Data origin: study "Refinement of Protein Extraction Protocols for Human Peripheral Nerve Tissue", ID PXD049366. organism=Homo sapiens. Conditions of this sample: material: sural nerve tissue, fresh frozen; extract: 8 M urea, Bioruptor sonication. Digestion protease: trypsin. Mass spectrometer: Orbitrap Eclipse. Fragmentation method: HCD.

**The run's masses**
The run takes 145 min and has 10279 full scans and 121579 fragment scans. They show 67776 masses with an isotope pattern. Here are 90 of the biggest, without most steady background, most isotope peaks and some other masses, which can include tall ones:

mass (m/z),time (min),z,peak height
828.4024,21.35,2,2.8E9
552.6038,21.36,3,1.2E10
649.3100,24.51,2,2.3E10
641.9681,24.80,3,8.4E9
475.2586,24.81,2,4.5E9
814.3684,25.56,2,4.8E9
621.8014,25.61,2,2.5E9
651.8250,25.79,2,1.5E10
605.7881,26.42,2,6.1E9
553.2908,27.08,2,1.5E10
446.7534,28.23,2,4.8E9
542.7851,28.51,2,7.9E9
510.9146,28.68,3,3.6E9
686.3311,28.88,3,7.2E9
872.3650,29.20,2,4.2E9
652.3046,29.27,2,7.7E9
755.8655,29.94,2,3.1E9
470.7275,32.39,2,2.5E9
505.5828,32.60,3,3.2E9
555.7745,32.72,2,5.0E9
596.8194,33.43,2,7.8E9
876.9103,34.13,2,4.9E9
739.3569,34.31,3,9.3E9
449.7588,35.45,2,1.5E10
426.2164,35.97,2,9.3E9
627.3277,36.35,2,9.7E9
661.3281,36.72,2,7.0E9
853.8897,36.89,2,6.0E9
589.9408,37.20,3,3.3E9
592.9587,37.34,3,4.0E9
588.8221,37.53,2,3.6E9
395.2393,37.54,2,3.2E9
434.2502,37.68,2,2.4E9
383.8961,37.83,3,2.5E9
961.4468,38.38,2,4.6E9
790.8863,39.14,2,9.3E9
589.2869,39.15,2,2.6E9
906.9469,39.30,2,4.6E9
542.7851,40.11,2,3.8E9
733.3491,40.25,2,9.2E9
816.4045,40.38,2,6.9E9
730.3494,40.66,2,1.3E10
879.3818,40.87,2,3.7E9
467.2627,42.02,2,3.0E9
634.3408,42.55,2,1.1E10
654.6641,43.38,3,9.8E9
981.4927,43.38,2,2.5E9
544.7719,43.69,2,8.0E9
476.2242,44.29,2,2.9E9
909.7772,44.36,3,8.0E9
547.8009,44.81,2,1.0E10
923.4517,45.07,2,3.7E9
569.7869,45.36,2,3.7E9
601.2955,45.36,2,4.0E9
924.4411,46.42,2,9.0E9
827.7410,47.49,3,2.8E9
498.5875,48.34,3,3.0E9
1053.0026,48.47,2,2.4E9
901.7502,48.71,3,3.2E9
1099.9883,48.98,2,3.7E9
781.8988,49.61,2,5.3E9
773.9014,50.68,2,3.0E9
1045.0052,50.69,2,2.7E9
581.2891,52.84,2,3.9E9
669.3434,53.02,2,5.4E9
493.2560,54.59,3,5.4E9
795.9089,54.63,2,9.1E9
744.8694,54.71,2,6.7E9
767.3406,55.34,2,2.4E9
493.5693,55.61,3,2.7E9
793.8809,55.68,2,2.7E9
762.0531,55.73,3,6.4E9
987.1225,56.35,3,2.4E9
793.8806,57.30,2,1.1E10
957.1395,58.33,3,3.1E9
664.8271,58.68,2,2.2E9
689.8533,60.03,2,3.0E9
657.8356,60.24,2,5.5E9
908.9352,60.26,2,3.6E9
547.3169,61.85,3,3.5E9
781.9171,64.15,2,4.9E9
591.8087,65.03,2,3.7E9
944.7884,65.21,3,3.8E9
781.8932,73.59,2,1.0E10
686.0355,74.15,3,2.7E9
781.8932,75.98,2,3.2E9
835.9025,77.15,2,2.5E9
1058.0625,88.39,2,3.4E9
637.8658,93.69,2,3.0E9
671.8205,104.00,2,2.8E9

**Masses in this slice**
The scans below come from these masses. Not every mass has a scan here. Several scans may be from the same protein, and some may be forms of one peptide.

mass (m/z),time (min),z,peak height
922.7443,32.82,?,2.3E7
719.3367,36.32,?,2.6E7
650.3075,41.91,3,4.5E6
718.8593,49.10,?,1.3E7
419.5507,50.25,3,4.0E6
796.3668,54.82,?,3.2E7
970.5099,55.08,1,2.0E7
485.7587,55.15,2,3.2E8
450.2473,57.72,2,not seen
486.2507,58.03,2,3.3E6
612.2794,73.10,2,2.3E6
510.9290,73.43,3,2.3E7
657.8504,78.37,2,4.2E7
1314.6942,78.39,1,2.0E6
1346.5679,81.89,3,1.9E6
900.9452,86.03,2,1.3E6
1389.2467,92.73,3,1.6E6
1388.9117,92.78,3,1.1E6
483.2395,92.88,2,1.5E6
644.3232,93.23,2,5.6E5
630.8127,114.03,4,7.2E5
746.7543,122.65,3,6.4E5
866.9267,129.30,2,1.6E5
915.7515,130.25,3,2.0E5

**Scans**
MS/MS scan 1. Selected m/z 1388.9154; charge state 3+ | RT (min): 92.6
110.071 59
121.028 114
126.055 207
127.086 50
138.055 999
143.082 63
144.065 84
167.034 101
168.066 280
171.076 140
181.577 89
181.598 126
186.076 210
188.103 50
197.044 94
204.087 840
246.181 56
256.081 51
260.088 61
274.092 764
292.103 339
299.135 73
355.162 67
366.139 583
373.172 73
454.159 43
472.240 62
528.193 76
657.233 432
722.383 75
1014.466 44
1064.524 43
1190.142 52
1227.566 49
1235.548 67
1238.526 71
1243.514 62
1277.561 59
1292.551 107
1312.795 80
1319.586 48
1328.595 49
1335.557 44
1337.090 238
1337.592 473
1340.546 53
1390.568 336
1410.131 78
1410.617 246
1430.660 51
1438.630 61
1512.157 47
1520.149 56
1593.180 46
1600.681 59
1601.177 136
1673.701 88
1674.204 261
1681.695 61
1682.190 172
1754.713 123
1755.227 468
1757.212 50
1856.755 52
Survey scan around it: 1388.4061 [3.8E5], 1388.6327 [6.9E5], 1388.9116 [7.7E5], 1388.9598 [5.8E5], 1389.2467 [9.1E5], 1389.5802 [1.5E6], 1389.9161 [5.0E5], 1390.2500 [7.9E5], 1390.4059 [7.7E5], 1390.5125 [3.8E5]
Proposed sequence: DGSIVIHNLDYSDN(HexNAc3Hex4Fuc1NeuAc1)GTFTC(cam)DVK
Probability correct: 0.90
Runners-up: none
Source protein: Myelin protein P0 (MPZ, P25189)
Identified fragments: {"110.071": "H immonium", "138.055": "ox HexNAc fragment", "144.065": "ox HexNAc fragment", "168.066": "ox HexNAc-2H2O", "186.076": "ox HexNAc-H2O", "204.087": "ox HexNAc", "246.181": "y_2", "260.088": "b_3", "274.092": "ox NeuAc-H2O", "292.103": "ox NeuAc", "355.162": "b_4-H2O", "366.139": "ox HexHexNAc", "373.172": "b_4", "472.240": "b_5", "528.193": "ox Hex2HexNAc", "657.233": "ox HexHexNAcNeuAc", "722.383": "b_7", "1243.514": "y_11", "1337.090": "Y1++", "1337.592": "Y1++ iso1", "1410.131": "Y1+Fuc++", "1438.630": "Y2++", "1600.681": "Y4++", "1601.177": "Y4++ iso1"}

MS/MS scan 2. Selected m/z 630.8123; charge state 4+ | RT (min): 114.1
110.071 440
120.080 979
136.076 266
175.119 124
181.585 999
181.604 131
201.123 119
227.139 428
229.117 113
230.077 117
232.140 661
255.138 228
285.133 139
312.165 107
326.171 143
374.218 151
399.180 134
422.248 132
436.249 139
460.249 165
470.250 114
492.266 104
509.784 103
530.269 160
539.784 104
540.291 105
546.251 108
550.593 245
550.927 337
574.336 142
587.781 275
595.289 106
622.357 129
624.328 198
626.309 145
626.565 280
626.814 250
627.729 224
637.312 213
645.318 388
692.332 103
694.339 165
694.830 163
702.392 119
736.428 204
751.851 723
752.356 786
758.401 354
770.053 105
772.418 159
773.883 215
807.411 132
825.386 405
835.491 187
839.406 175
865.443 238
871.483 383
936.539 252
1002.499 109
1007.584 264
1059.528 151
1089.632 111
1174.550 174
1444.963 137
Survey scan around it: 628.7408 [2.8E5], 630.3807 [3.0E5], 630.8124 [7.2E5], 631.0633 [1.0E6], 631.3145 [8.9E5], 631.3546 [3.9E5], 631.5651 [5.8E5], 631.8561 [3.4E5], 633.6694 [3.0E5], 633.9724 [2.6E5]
Proposed sequence: VNFHFILFNN(deam)VDGHLYELDGR
Probability correct: 0.60
Runners-up: VNFHFILFN(deam)NVDGHLYELDGR (confidence 0.35)
The doubt is over which residue is modified.
Source protein: Ubiquitin carboxyl-terminal hydrolase isozyme L1 (UCHL1, P09936)
Identified fragments for the leading candidate: {"110.071": "H immonium", "120.080": "F immonium", "136.076": "Y immonium", "175.119": "y_1", "201.123": "LD-CO internal", "229.117": "LD internal", "230.077": "NN(deam) internal", "232.140": "y_2", "285.133": "FH internal", "399.180": "NFH internal", "436.249": "b_7++", "460.249": "y_4", "509.784": "b_8++", "530.269": "y_9++", "546.251": "NFHF internal", "550.593": "y_14+++", "550.927": "y_14+++ iso1", "587.781": "y_10++", "626.309": "precursor-H2O++++", "626.565": "precursor-NH3++++", "626.814": "precursor-NH3++++ iso1", "637.312": "y_11++", "645.318": "b_5", "694.830": "y_12++", "751.851": "y_13++", "752.356": "y_6", "758.401": "b_6", "825.386": "y_14++", "865.443": "y_7", "871.483": "b_7", "1002.499": "y_8", "1059.528": "y_9", "1174.550": "y_10"}

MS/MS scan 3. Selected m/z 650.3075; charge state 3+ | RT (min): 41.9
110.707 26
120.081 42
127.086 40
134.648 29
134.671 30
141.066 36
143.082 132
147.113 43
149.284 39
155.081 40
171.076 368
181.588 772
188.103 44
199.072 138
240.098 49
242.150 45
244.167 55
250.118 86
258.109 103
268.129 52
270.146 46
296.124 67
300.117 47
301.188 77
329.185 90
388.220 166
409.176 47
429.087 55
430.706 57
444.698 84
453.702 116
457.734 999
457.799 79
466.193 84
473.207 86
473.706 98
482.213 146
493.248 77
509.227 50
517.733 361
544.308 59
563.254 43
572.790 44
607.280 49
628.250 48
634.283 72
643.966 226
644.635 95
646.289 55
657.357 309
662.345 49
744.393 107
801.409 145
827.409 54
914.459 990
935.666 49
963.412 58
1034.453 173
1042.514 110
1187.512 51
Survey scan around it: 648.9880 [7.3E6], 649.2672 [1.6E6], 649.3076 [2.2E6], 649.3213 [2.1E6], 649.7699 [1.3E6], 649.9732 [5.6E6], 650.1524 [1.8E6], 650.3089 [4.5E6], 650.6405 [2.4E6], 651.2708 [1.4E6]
Proposed sequence: unassigned

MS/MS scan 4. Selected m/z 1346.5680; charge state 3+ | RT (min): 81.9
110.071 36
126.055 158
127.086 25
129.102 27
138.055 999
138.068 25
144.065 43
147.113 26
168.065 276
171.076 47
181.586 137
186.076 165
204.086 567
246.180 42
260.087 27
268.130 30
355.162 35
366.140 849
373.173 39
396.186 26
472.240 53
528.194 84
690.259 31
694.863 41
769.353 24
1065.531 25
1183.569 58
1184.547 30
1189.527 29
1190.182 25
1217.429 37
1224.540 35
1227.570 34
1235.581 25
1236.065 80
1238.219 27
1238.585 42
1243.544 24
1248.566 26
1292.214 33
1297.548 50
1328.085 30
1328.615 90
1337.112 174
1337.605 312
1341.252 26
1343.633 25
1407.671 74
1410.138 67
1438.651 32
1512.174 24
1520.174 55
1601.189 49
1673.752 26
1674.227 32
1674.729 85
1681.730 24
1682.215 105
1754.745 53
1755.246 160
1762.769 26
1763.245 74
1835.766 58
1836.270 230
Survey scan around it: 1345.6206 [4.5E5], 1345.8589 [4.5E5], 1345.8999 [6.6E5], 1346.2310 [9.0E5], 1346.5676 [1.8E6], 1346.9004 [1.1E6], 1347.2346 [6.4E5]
Proposed sequence: DGSIVIHNLDYSDN(HexNAc3Hex5Fuc1)GTFTC(cam)DVK at M+2
Probability correct: 0.90
Runners-up: none
Source protein: Myelin protein P0 (MPZ, P25189)
Identified fragments: {"110.071": "H immonium", "129.102": "y_1-H2O", "138.055": "ox HexNAc fragment", "144.065": "ox HexNAc fragment", "147.113": "y_1", "168.065": "ox HexNAc-2H2O", "186.076": "ox HexNAc-H2O", "204.086": "ox HexNAc", "246.180": "y_2", "260.087": "b_3", "355.162": "b_4-H2O", "366.140": "ox HexHexNAc", "373.173": "b_4", "472.240": "b_5", "528.194": "ox Hex2HexNAc", "769.353": "y_6", "1337.112": "Y1++", "1337.605": "Y1++ iso1", "1410.138": "Y1+Fuc++", "1438.651": "Y2++", "1681.730": "Y5++"}

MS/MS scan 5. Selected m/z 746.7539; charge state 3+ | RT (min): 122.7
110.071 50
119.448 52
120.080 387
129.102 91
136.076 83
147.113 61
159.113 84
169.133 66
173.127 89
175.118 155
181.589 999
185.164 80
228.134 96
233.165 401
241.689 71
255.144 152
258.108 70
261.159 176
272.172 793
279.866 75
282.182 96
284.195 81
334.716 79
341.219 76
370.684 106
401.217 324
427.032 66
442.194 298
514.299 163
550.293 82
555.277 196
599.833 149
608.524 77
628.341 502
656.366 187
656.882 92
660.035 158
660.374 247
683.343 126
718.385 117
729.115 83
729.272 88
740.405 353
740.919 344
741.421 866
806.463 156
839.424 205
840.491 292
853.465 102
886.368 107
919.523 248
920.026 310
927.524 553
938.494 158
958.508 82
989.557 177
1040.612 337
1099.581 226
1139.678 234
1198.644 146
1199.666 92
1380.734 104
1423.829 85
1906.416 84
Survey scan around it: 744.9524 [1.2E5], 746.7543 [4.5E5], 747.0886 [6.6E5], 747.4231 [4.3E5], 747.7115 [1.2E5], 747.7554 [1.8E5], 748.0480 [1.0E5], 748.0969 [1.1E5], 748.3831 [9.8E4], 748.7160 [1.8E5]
Proposed sequence: FLPSEQIQGVVISVINLEPR
Probability correct: 0.99
Runners-up: none
Source protein: Cartilage intermediate layer protein 1 (CILP, O75339)
Identified fragments: {"120.080": "F immonium", "175.118": "y_1", "228.134": "IN internal", "233.165": "a_2", "255.144": "y_2-NH3", "258.108": "EQ internal", "261.159": "b_2", "272.172": "y_2", "341.219": "INL internal", "401.217": "y_3", "442.194": "PSEQ internal", "514.299": "y_4", "555.277": "PSEQI internal", "628.341": "y_5", "660.035": "y_18+++", "660.374": "y_18+++ iso1", "741.421": "y_6", "840.491": "y_7", "927.524": "y_8", "989.557": "y_18++", "1040.612": "y_9", "1099.581": "b_10", "1139.678": "y_10", "1198.644": "b_11", "1423.829": "y_13"}

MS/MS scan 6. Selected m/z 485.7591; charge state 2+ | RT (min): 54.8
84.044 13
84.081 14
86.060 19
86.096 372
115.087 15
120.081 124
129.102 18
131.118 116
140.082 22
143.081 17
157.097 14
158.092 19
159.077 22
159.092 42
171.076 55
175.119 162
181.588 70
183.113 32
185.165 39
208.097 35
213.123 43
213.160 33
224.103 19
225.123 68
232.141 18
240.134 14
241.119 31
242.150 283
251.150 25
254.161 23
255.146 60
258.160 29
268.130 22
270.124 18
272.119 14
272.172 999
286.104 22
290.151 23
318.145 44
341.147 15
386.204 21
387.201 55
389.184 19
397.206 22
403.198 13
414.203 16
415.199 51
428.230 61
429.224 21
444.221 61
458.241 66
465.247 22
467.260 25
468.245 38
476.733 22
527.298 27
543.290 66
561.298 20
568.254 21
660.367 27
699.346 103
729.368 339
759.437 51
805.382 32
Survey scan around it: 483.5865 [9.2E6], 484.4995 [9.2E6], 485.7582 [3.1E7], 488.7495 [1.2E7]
Proposed sequence: IQWVGDPR
Probability correct: 0.99
Runners-up: none
Source protein: Myelin protein P0 (MPZ, P25189)
Identified fragments: {"84.044": "Q-NH3 immonium", "86.096": "L/I immonium", "129.102": "VG-CO internal", "157.097": "VG internal", "158.092": "y_1-NH3", "159.092": "W immonium", "175.119": "y_1", "225.123": "b_2-NH3", "242.150": "b_2", "254.161": "y_2-H2O", "255.146": "y_2-NH3", "272.172": "y_2", "387.201": "y_3", "428.230": "b_3", "444.221": "y_4", "527.298": "b_4", "543.290": "y_5", "699.346": "b_6", "729.368": "y_6"}

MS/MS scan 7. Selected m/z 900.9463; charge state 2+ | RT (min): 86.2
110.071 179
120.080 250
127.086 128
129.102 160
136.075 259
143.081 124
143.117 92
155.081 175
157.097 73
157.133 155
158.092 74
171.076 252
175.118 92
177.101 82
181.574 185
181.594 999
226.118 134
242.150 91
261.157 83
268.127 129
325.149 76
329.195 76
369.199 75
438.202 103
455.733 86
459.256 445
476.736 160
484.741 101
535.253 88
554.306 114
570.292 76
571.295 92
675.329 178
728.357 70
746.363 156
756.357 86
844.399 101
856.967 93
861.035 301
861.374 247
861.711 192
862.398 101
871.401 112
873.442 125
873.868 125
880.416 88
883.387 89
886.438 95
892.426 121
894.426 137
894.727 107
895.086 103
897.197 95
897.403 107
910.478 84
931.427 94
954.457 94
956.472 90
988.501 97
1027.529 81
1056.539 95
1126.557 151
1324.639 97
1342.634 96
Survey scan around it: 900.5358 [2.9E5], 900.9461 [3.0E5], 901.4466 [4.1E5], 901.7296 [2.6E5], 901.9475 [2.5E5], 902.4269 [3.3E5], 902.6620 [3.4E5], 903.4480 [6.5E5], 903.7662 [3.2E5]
Proposed sequence: AIEEELQEIASEPTNK
Probability correct: 0.90
Runners-up: none
Source protein: Matrilin-2 (MATN2, O00339)
Identified fragments: {"129.102": "y_1-H2O", "157.133": "a_2", "261.157": "y_2", "459.256": "y_4", "570.292": "y_5-H2O", "675.329": "y_6", "728.357": "y_7-H2O", "746.363": "y_7", "892.426": "precursor-NH3++", "988.501": "y_9", "1126.557": "b_10", "1324.639": "b_12-H2O", "1342.634": "b_12"}

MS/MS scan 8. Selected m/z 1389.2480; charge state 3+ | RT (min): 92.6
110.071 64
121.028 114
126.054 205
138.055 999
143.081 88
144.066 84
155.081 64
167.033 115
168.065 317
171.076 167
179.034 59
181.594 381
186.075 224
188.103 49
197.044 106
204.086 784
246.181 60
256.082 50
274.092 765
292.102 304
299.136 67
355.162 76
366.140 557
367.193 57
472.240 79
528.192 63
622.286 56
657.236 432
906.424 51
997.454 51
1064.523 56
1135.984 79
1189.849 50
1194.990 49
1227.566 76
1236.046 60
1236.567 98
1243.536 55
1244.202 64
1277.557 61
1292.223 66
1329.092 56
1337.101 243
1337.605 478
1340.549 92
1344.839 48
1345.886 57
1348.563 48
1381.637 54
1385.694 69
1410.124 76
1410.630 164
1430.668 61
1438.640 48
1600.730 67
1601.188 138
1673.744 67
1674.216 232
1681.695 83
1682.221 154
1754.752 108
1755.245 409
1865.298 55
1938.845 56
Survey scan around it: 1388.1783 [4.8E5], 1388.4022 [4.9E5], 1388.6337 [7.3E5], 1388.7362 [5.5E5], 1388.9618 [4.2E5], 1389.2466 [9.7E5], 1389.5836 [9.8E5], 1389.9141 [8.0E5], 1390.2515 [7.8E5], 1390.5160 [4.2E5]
Proposed sequence: DGSIVIHNLDYSDN(HexNAc3Hex4Fuc1NeuAc1)GTFTC(cam)DVK at M+1
Probability correct: 0.90
Runners-up: none
Source protein: Myelin protein P0 (MPZ, P25189)
Identified fragments: {"110.071": "H immonium", "138.055": "ox HexNAc fragment", "144.066": "ox HexNAc fragment", "168.065": "ox HexNAc-2H2O", "186.075": "ox HexNAc-H2O", "204.086": "ox HexNAc", "246.181": "y_2", "274.092": "ox NeuAc-H2O", "292.102": "ox NeuAc", "355.162": "b_4-H2O", "366.140": "ox HexHexNAc", "472.240": "b_5", "528.192": "ox Hex2HexNAc", "622.286": "y_5", "657.236": "ox HexHexNAcNeuAc", "1064.523": "b_10", "1243.536": "y_11", "1337.101": "Y1++", "1337.605": "Y1++ iso1", "1410.124": "Y1+Fuc++", "1410.630": "Y1+Fuc++ iso1", "1438.640": "Y2++", "1600.730": "b_15", "1681.695": "Y5++"}

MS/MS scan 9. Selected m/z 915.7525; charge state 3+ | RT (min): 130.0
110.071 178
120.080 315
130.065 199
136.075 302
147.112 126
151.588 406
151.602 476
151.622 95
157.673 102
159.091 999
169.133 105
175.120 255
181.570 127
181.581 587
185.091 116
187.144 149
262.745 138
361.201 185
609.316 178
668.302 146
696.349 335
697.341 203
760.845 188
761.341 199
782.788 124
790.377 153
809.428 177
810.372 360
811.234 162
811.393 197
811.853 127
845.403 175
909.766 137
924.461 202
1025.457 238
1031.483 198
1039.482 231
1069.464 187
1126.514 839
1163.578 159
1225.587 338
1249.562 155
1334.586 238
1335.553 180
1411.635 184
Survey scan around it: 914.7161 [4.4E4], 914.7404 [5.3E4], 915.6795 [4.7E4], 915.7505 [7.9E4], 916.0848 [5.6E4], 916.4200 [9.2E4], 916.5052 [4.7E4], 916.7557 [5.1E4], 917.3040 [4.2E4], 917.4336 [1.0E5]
Proposed sequence: VTLHC(cam)SFWSSEWVSDDISFTWR
Probability correct: 0.99
Runners-up: none
Source protein: Myelin protein P0 (MPZ, P25189)
Identified fragments: {"110.071": "H immonium", "120.080": "F immonium", "159.091": "W immonium", "175.120": "y_1", "361.201": "y_2", "609.316": "y_4", "696.349": "y_5", "697.341": "y_11-H2O++", "760.845": "b_12++", "761.341": "b_12++ iso1", "809.428": "y_6", "810.372": "b_13++", "845.403": "b_7", "924.461": "y_7", "1025.457": "b_17++", "1031.483": "b_8", "1039.482": "y_8", "1126.514": "y_9", "1225.587": "y_10", "1334.586": "b_11"}

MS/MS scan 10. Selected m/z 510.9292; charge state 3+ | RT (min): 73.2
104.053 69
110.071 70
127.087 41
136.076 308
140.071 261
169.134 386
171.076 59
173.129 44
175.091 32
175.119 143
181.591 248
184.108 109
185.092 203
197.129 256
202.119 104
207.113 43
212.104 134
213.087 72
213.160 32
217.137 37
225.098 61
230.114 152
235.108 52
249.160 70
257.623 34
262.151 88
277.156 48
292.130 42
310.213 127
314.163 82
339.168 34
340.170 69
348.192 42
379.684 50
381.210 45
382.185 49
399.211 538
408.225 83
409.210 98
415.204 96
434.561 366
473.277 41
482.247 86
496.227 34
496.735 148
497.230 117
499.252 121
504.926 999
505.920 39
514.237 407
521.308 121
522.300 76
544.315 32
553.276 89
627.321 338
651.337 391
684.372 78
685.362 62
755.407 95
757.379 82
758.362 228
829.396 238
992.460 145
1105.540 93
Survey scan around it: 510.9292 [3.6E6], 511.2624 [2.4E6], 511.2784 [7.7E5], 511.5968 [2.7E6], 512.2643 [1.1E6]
Proposed sequence: QTPVLYAMLDHSR
Probability correct: 0.99
Runners-up: none
Source protein: Myelin protein P0 (MPZ, P25189)
Identified fragments: {"104.053": "M immonium", "110.071": "H immonium", "136.076": "Y immonium", "169.134": "PV-CO internal", "175.119": "y_1", "197.129": "PV internal", "202.119": "a_2", "207.113": "YA-CO internal", "212.104": "b_2-H2O", "213.087": "b_2-NH3", "213.160": "VL internal", "225.098": "HS internal", "230.114": "b_2", "235.108": "YA internal", "249.160": "LY-CO internal", "257.623": "y_4++", "262.151": "y_2", "277.156": "LY internal", "310.213": "PVL internal", "314.163": "y_5++", "348.192": "LYA internal", "379.684": "y_6++", "382.185": "y_3-NH3", "399.211": "y_3", "408.225": "b_4-H2O", "409.210": "b_4-NH3", "415.204": "y_7++", "434.561": "y_11+++", "473.277": "PVLY internal", "496.227": "y_4-H2O", "496.735": "y_8++", "504.926": "precursor-H2O+++", "514.237": "y_4", "521.308": "b_5-H2O", "544.315": "PVLYA internal", "553.276": "y_9++", "627.321": "y_5", "651.337": "y_11++", "684.372": "b_6-H2O", "685.362": "b_6-NH3", "755.407": "b_7-H2O", "758.362": "y_6", "829.396": "y_7", "992.460": "y_8", "1105.540": "y_9"}

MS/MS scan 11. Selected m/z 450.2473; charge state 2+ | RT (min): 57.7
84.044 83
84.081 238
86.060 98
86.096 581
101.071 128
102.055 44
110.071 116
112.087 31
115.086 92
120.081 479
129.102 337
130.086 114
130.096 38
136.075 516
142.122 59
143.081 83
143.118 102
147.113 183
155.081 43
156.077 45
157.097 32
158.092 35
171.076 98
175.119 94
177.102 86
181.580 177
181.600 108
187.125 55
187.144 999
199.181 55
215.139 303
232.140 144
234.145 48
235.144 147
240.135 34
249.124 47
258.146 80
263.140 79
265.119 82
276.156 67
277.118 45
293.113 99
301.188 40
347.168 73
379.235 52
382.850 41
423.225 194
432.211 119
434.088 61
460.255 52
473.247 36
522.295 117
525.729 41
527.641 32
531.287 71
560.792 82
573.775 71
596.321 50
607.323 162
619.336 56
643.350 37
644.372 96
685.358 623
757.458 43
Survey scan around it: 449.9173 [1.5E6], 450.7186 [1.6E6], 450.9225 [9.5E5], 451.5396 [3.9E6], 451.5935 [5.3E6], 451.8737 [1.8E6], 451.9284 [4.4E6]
Proposed sequence: TLYVFEK
Probability correct: 0.99
Runners-up: none
Source protein: Myelin protein P0 (MPZ, P25189)
Identified fragments: {"84.044": "E-H2O immonium", "84.081": "K-NH3 immonium", "86.096": "L/I immonium", "102.055": "E immonium", "120.081": "F immonium", "129.102": "y_1-H2O", "130.086": "y_1-NH3", "136.075": "Y immonium", "147.113": "y_1", "187.144": "a_2", "215.139": "b_2", "235.144": "YV-CO internal", "249.124": "FE-CO internal", "258.146": "y_2-H2O", "263.140": "YV internal", "276.156": "y_2", "277.118": "FE internal", "423.225": "y_3", "522.295": "y_4", "685.358": "y_5"}

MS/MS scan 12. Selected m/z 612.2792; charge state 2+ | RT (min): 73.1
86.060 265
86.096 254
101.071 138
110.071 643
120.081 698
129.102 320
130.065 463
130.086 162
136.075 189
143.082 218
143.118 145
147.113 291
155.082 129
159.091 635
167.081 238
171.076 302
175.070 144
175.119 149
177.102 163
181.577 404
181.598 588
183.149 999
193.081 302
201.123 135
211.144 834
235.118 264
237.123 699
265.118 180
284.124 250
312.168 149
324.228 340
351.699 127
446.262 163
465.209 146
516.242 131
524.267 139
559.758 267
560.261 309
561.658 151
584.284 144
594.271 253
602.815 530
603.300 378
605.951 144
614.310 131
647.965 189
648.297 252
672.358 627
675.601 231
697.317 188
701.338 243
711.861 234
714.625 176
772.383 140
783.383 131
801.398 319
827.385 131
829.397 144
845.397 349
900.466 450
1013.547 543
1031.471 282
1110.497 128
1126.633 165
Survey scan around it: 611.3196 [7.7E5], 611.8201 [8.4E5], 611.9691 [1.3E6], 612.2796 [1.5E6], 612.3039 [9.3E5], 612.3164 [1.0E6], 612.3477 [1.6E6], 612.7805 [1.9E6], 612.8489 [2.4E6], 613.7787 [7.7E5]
Proposed sequence: VTLHC(cam)SFWSS
Probability correct: 0.50
Runners-up: none
Source protein: Myelin protein P0 (MPZ, P25189), if the peptide is right
Identified fragments: {"86.096": "L/I immonium", "110.071": "H immonium", "120.081": "F immonium", "159.091": "W immonium", "175.070": "y_2-H2O", "193.081": "y_2", "201.123": "b_2", "516.242": "b_8++", "559.758": "b_9++", "560.261": "b_9++ iso1", "827.385": "b_7-H2O", "845.397": "b_7", "1031.471": "b_8"}

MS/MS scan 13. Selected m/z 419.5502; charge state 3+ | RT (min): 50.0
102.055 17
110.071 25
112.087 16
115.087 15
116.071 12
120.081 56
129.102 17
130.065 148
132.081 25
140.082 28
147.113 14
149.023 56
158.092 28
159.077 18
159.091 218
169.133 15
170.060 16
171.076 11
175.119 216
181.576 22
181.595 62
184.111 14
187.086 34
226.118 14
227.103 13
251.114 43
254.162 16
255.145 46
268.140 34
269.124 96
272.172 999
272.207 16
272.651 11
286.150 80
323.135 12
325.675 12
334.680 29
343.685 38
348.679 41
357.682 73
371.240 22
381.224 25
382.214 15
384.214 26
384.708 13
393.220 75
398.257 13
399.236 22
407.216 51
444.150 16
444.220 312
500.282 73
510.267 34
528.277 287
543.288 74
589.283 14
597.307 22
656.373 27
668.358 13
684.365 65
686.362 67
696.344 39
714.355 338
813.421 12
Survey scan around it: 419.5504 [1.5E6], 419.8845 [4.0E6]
Relative to scan 6, this peptide measures about 286.13 Da heavier. Recurring here: scan 6's y_1, y_2, y_4 and y_5. Shifted by that mass: that scan's b_2 to 528.277 (b_4 here), b_3 to 714.355 (b_5 here), b_4 to 813.421 (b_6 here).
Proposed sequence: ERIQ(deam)WVGDPR
Probability correct: 0.99
Runners-up: none
Source protein: Myelin protein P0 (MPZ, P25189)
Identified fragments: {"102.055": "a_1", "112.087": "R-NH3 immonium", "158.092": "y_1-NH3", "159.091": "W immonium", "175.119": "y_1", "254.162": "y_2-H2O", "255.145": "y_2-NH3", "268.140": "b_2-H2O", "269.124": "b_2-NH3", "272.172": "y_2", "286.150": "b_2", "348.679": "b_5-H2O++", "357.682": "b_5++", "371.240": "a_3", "381.224": "b_3-H2O", "399.236": "b_3", "407.216": "b_6++", "444.220": "y_4", "500.282": "a_4", "510.267": "b_4-H2O", "528.277": "b_4", "543.288": "y_5", "686.362": "a_5", "696.344": "b_5-H2O", "714.355": "b_5", "813.421": "b_6"}

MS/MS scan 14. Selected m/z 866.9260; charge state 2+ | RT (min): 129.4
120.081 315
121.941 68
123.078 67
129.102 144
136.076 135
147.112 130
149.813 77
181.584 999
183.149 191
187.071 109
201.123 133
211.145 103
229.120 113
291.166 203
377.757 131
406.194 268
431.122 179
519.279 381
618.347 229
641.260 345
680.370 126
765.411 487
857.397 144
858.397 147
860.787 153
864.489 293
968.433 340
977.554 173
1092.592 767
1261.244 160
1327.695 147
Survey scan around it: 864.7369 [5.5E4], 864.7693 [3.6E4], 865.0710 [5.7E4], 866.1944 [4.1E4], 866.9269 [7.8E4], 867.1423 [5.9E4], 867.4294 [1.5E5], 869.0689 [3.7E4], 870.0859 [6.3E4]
Proposed sequence: C(pyrocam)TEGPIDLVFVIDGSK
Probability correct: 0.70
Runners-up: none
Source protein: Matrilin-2 (MATN2, O00339), if the peptide is right
Identified fragments: {"120.081": "F immonium", "129.102": "y_1-H2O", "147.112": "y_1", "183.149": "PI-CO internal", "187.071": "EG internal", "201.123": "ID-CO internal", "211.145": "PI internal", "229.120": "ID internal", "291.166": "y_3", "406.194": "y_4", "431.122": "b_4", "519.279": "y_5", "618.347": "y_6", "641.260": "b_6", "680.370": "y_13++", "765.411": "y_7", "858.397": "precursor-NH3++", "864.489": "y_8", "968.433": "b_9", "977.554": "y_9", "1092.592": "y_10"}

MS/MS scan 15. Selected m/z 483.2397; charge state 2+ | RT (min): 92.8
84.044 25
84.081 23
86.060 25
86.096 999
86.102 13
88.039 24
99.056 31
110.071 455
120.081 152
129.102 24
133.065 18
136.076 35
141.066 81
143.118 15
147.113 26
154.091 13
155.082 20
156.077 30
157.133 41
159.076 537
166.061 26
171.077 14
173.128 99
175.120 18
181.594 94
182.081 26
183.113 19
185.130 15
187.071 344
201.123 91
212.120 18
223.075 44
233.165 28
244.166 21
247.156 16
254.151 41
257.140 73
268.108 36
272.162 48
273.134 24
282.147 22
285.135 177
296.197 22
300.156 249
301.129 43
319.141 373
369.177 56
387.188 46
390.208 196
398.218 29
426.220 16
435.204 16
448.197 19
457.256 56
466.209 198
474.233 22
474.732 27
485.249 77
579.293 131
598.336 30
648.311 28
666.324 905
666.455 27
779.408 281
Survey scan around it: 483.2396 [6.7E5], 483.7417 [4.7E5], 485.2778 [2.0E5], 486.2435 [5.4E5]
Proposed sequence: DAISIFHY
Probability correct: 0.99
Runners-up: none
Source protein: Myelin protein P0 (MPZ, P25189)
Identified fragments: {"86.096": "L/I immonium", "88.039": "a_1", "110.071": "H immonium", "120.081": "F immonium", "136.076": "Y immonium", "157.133": "AI-CO internal", "159.076": "a_2", "173.128": "IS-CO internal", "182.081": "y_1", "183.113": "IS-H2O internal", "185.130": "AI internal", "187.071": "b_2", "201.123": "IS internal", "257.140": "FH-CO internal", "272.162": "a_3", "282.147": "b_3-H2O", "285.135": "FH internal", "300.156": "b_3", "301.129": "y_2-H2O", "319.141": "y_2", "369.177": "b_4-H2O", "387.188": "b_4", "390.208": "y_6++", "398.218": "IFH internal", "448.197": "y_3-H2O", "466.209": "y_3", "474.233": "precursor-H2O++", "485.249": "SIFH internal", "579.293": "y_4", "648.311": "y_5-H2O", "666.324": "y_5", "779.408": "y_6"}

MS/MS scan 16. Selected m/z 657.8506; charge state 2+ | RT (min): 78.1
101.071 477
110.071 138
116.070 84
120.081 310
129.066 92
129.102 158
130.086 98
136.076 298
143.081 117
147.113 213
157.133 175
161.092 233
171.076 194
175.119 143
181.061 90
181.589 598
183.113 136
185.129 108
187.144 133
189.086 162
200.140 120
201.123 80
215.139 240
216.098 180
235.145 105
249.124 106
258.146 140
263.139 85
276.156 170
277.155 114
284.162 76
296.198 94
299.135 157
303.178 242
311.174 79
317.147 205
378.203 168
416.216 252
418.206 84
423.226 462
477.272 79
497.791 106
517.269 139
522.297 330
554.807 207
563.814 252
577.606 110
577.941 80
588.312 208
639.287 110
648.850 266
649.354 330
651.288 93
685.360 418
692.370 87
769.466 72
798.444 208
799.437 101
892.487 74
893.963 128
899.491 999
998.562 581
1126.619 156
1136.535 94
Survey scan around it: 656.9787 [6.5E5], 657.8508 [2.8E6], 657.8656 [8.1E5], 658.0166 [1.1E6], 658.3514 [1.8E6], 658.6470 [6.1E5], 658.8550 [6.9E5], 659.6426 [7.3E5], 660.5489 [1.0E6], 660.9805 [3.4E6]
Compared with scan 11, the neutral mass is about 415.21 Da heavier. Shared peaks include scan 11's y_1, y_2, y_3, y_4 and y_5.
Proposed sequence: TSQVTLYVFEK
Probability correct: 0.99
Runners-up: none
Source protein: Myelin protein P0 (MPZ, P25189)
Identified fragments: {"101.071": "Q immonium", "120.081": "F immonium", "129.102": "y_1-H2O", "130.086": "y_1-NH3", "136.076": "Y immonium", "147.113": "y_1", "161.092": "a_2", "171.076": "b_2-H2O", "183.113": "VT-H2O internal", "187.144": "TL-CO internal", "189.086": "b_2", "201.123": "VT internal", "215.139": "TL internal", "216.098": "SQ internal", "235.145": "YV-CO internal", "258.146": "y_2-H2O", "263.139": "YV internal", "276.156": "y_2", "277.155": "LY internal", "299.135": "b_3-H2O", "317.147": "b_3", "378.203": "TLY internal", "416.216": "b_4", "423.226": "y_3", "477.272": "VTLY internal", "517.269": "b_5", "522.297": "y_4", "554.807": "y_9-H2O++", "563.814": "y_9++", "648.850": "precursor-H2O++", "649.354": "precursor-H2O++ iso1", "685.360": "y_5", "798.444": "y_6", "892.487": "b_8", "899.491": "y_7", "998.562": "y_8", "1126.619": "y_9"}

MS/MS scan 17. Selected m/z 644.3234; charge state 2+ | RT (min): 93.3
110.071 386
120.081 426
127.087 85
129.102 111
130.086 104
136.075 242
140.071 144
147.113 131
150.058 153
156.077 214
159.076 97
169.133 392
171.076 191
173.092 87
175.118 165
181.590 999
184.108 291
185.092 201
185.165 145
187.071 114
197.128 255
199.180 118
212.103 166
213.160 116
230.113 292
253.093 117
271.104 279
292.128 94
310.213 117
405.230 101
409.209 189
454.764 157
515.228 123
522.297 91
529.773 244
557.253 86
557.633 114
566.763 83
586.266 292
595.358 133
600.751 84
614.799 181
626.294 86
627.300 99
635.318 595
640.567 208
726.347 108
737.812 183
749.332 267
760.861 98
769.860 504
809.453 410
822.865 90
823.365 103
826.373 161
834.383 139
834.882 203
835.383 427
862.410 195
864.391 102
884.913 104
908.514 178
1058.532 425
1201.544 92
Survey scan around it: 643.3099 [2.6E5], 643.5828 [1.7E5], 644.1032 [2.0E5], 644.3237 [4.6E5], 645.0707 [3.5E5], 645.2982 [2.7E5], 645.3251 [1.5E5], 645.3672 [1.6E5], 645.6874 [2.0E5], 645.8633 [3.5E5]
Against scan 10, the neutral mass is about 243.13 Da lighter. Recurring here: scan 10's b_2. Shifted by that mass: that scan's y_3 to 156.077 (y_1 here), y_4 to 271.104 (y_2 here), y_6 to 515.228 (y_4 here), y_7 to 586.266 (y_5 here), y_8 to 749.332 (y_6 here).
Proposed sequence: QTPVLYAMLDH
Probability correct: 0.99
Runners-up: none
Source protein: Myelin protein P0 (MPZ, P25189)
Identified fragments: {"110.071": "H immonium", "136.075": "Y immonium", "156.077": "y_1", "212.103": "b_2-H2O", "230.113": "b_2", "253.093": "y_2-H2O", "271.104": "y_2", "310.213": "PVL internal", "409.209": "b_4-NH3", "515.228": "y_4", "522.297": "b_5-NH3", "529.773": "y_9++", "586.266": "y_5", "635.318": "precursor-H2O++", "749.332": "y_6", "862.410": "y_7", "1058.532": "y_9"}

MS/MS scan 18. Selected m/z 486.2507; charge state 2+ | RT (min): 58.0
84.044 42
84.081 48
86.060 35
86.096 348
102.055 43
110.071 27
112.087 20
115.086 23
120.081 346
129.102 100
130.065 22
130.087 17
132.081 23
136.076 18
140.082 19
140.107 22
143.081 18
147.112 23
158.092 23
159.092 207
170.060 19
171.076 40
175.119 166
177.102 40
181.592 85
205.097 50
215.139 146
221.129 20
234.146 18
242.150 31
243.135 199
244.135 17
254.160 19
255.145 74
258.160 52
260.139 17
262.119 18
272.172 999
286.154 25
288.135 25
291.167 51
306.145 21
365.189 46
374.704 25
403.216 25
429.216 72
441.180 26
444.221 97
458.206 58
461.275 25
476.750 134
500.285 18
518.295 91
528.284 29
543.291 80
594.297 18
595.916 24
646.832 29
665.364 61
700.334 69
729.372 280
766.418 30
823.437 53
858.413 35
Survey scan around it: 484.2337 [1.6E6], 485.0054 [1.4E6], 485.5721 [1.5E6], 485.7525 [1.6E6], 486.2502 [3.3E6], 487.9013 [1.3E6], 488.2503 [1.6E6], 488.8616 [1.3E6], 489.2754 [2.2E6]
Relative to scan 6, the neutral mass is about 0.98 Da heavier. Shared peaks include scan 6's y_1, y_2, y_4, y_5 and y_6. Moved by the same mass: scan 6's b_2 to 243.135, b_3 to 429.216, b_4 to 528.284, b_6 to 700.334.
Proposed sequence: IQ(deam)WVGDPR
Probability correct: 0.99
Runners-up: none
Source protein: Myelin protein P0 (MPZ, P25189)
Identified fragments: {"86.096": "L/I immonium", "112.087": "R-NH3 immonium", "158.092": "y_1-NH3", "159.092": "W immonium", "175.119": "y_1", "215.139": "a_2", "243.135": "b_2", "254.160": "y_2-H2O", "255.145": "y_2-NH3", "258.160": "WV-CO internal", "272.172": "y_2", "286.154": "WV internal", "365.189": "y_6++", "429.216": "b_3", "444.221": "y_4", "458.206": "WVGD internal", "500.285": "a_4", "528.284": "b_4", "543.291": "y_5", "700.334": "b_6", "729.372": "y_6", "858.413": "y_7"}

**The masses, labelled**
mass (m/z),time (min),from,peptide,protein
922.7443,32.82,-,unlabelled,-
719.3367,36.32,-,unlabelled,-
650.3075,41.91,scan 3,unlabelled,-
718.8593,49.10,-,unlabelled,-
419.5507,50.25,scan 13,ERIQ(deam)WVGDPR,MPZ
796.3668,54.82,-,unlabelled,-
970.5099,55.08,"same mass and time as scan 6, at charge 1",IQWVGDPR,MPZ
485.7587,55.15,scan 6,IQWVGDPR,MPZ
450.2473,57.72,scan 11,TLYVFEK,MPZ
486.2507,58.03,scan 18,IQ(deam)WVGDPR,MPZ
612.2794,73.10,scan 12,VTLHC(cam)SFWSS (only a guess),"MPZ, if the peptide is right"
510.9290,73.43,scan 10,QTPVLYAMLDHSR,MPZ
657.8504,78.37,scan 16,TSQVTLYVFEK,MPZ
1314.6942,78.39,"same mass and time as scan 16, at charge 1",TSQVTLYVFEK,MPZ
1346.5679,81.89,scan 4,DGSIVIHNLDYSDN(HexNAc3Hex5Fuc1)GTFTC(cam)DVK at M+2,MPZ
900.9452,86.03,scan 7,AIEEELQEIASEPTNK,MATN2
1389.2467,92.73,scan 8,DGSIVIHNLDYSDN(HexNAc3Hex4Fuc1NeuAc1)GTFTC(cam)DVK at M+1,MPZ
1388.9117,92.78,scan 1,DGSIVIHNLDYSDN(HexNAc3Hex4Fuc1NeuAc1)GTFTC(cam)DVK,MPZ
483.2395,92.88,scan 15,DAISIFHY,MPZ
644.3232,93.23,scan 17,QTPVLYAMLDH,MPZ
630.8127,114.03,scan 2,VNFHFILFNN(deam)VDGHLYELDGR (site uncertain),UCHL1
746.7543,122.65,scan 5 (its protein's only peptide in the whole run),FLPSEQIQGVVISVINLEPR,CILP (rests on one peptide)
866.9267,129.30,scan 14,C(pyrocam)TEGPIDLVFVIDGSK (uncertain),"MATN2, if the peptide is right"
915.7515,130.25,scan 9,VTLHC(cam)SFWSSEWVSDDISFTWR,MPZ

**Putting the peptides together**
- Scans 1, 4, 6, 8, 9, 10, 11, 13, 15, 16, 17 and 18: 9 peptides of Myelin protein P0 (MPZ, P25189). These scans cover residues 46-67, 75-82, 97-106, 109-130, 139-149 and 215-227 of its 248 residues. Scan 12 may belong here too.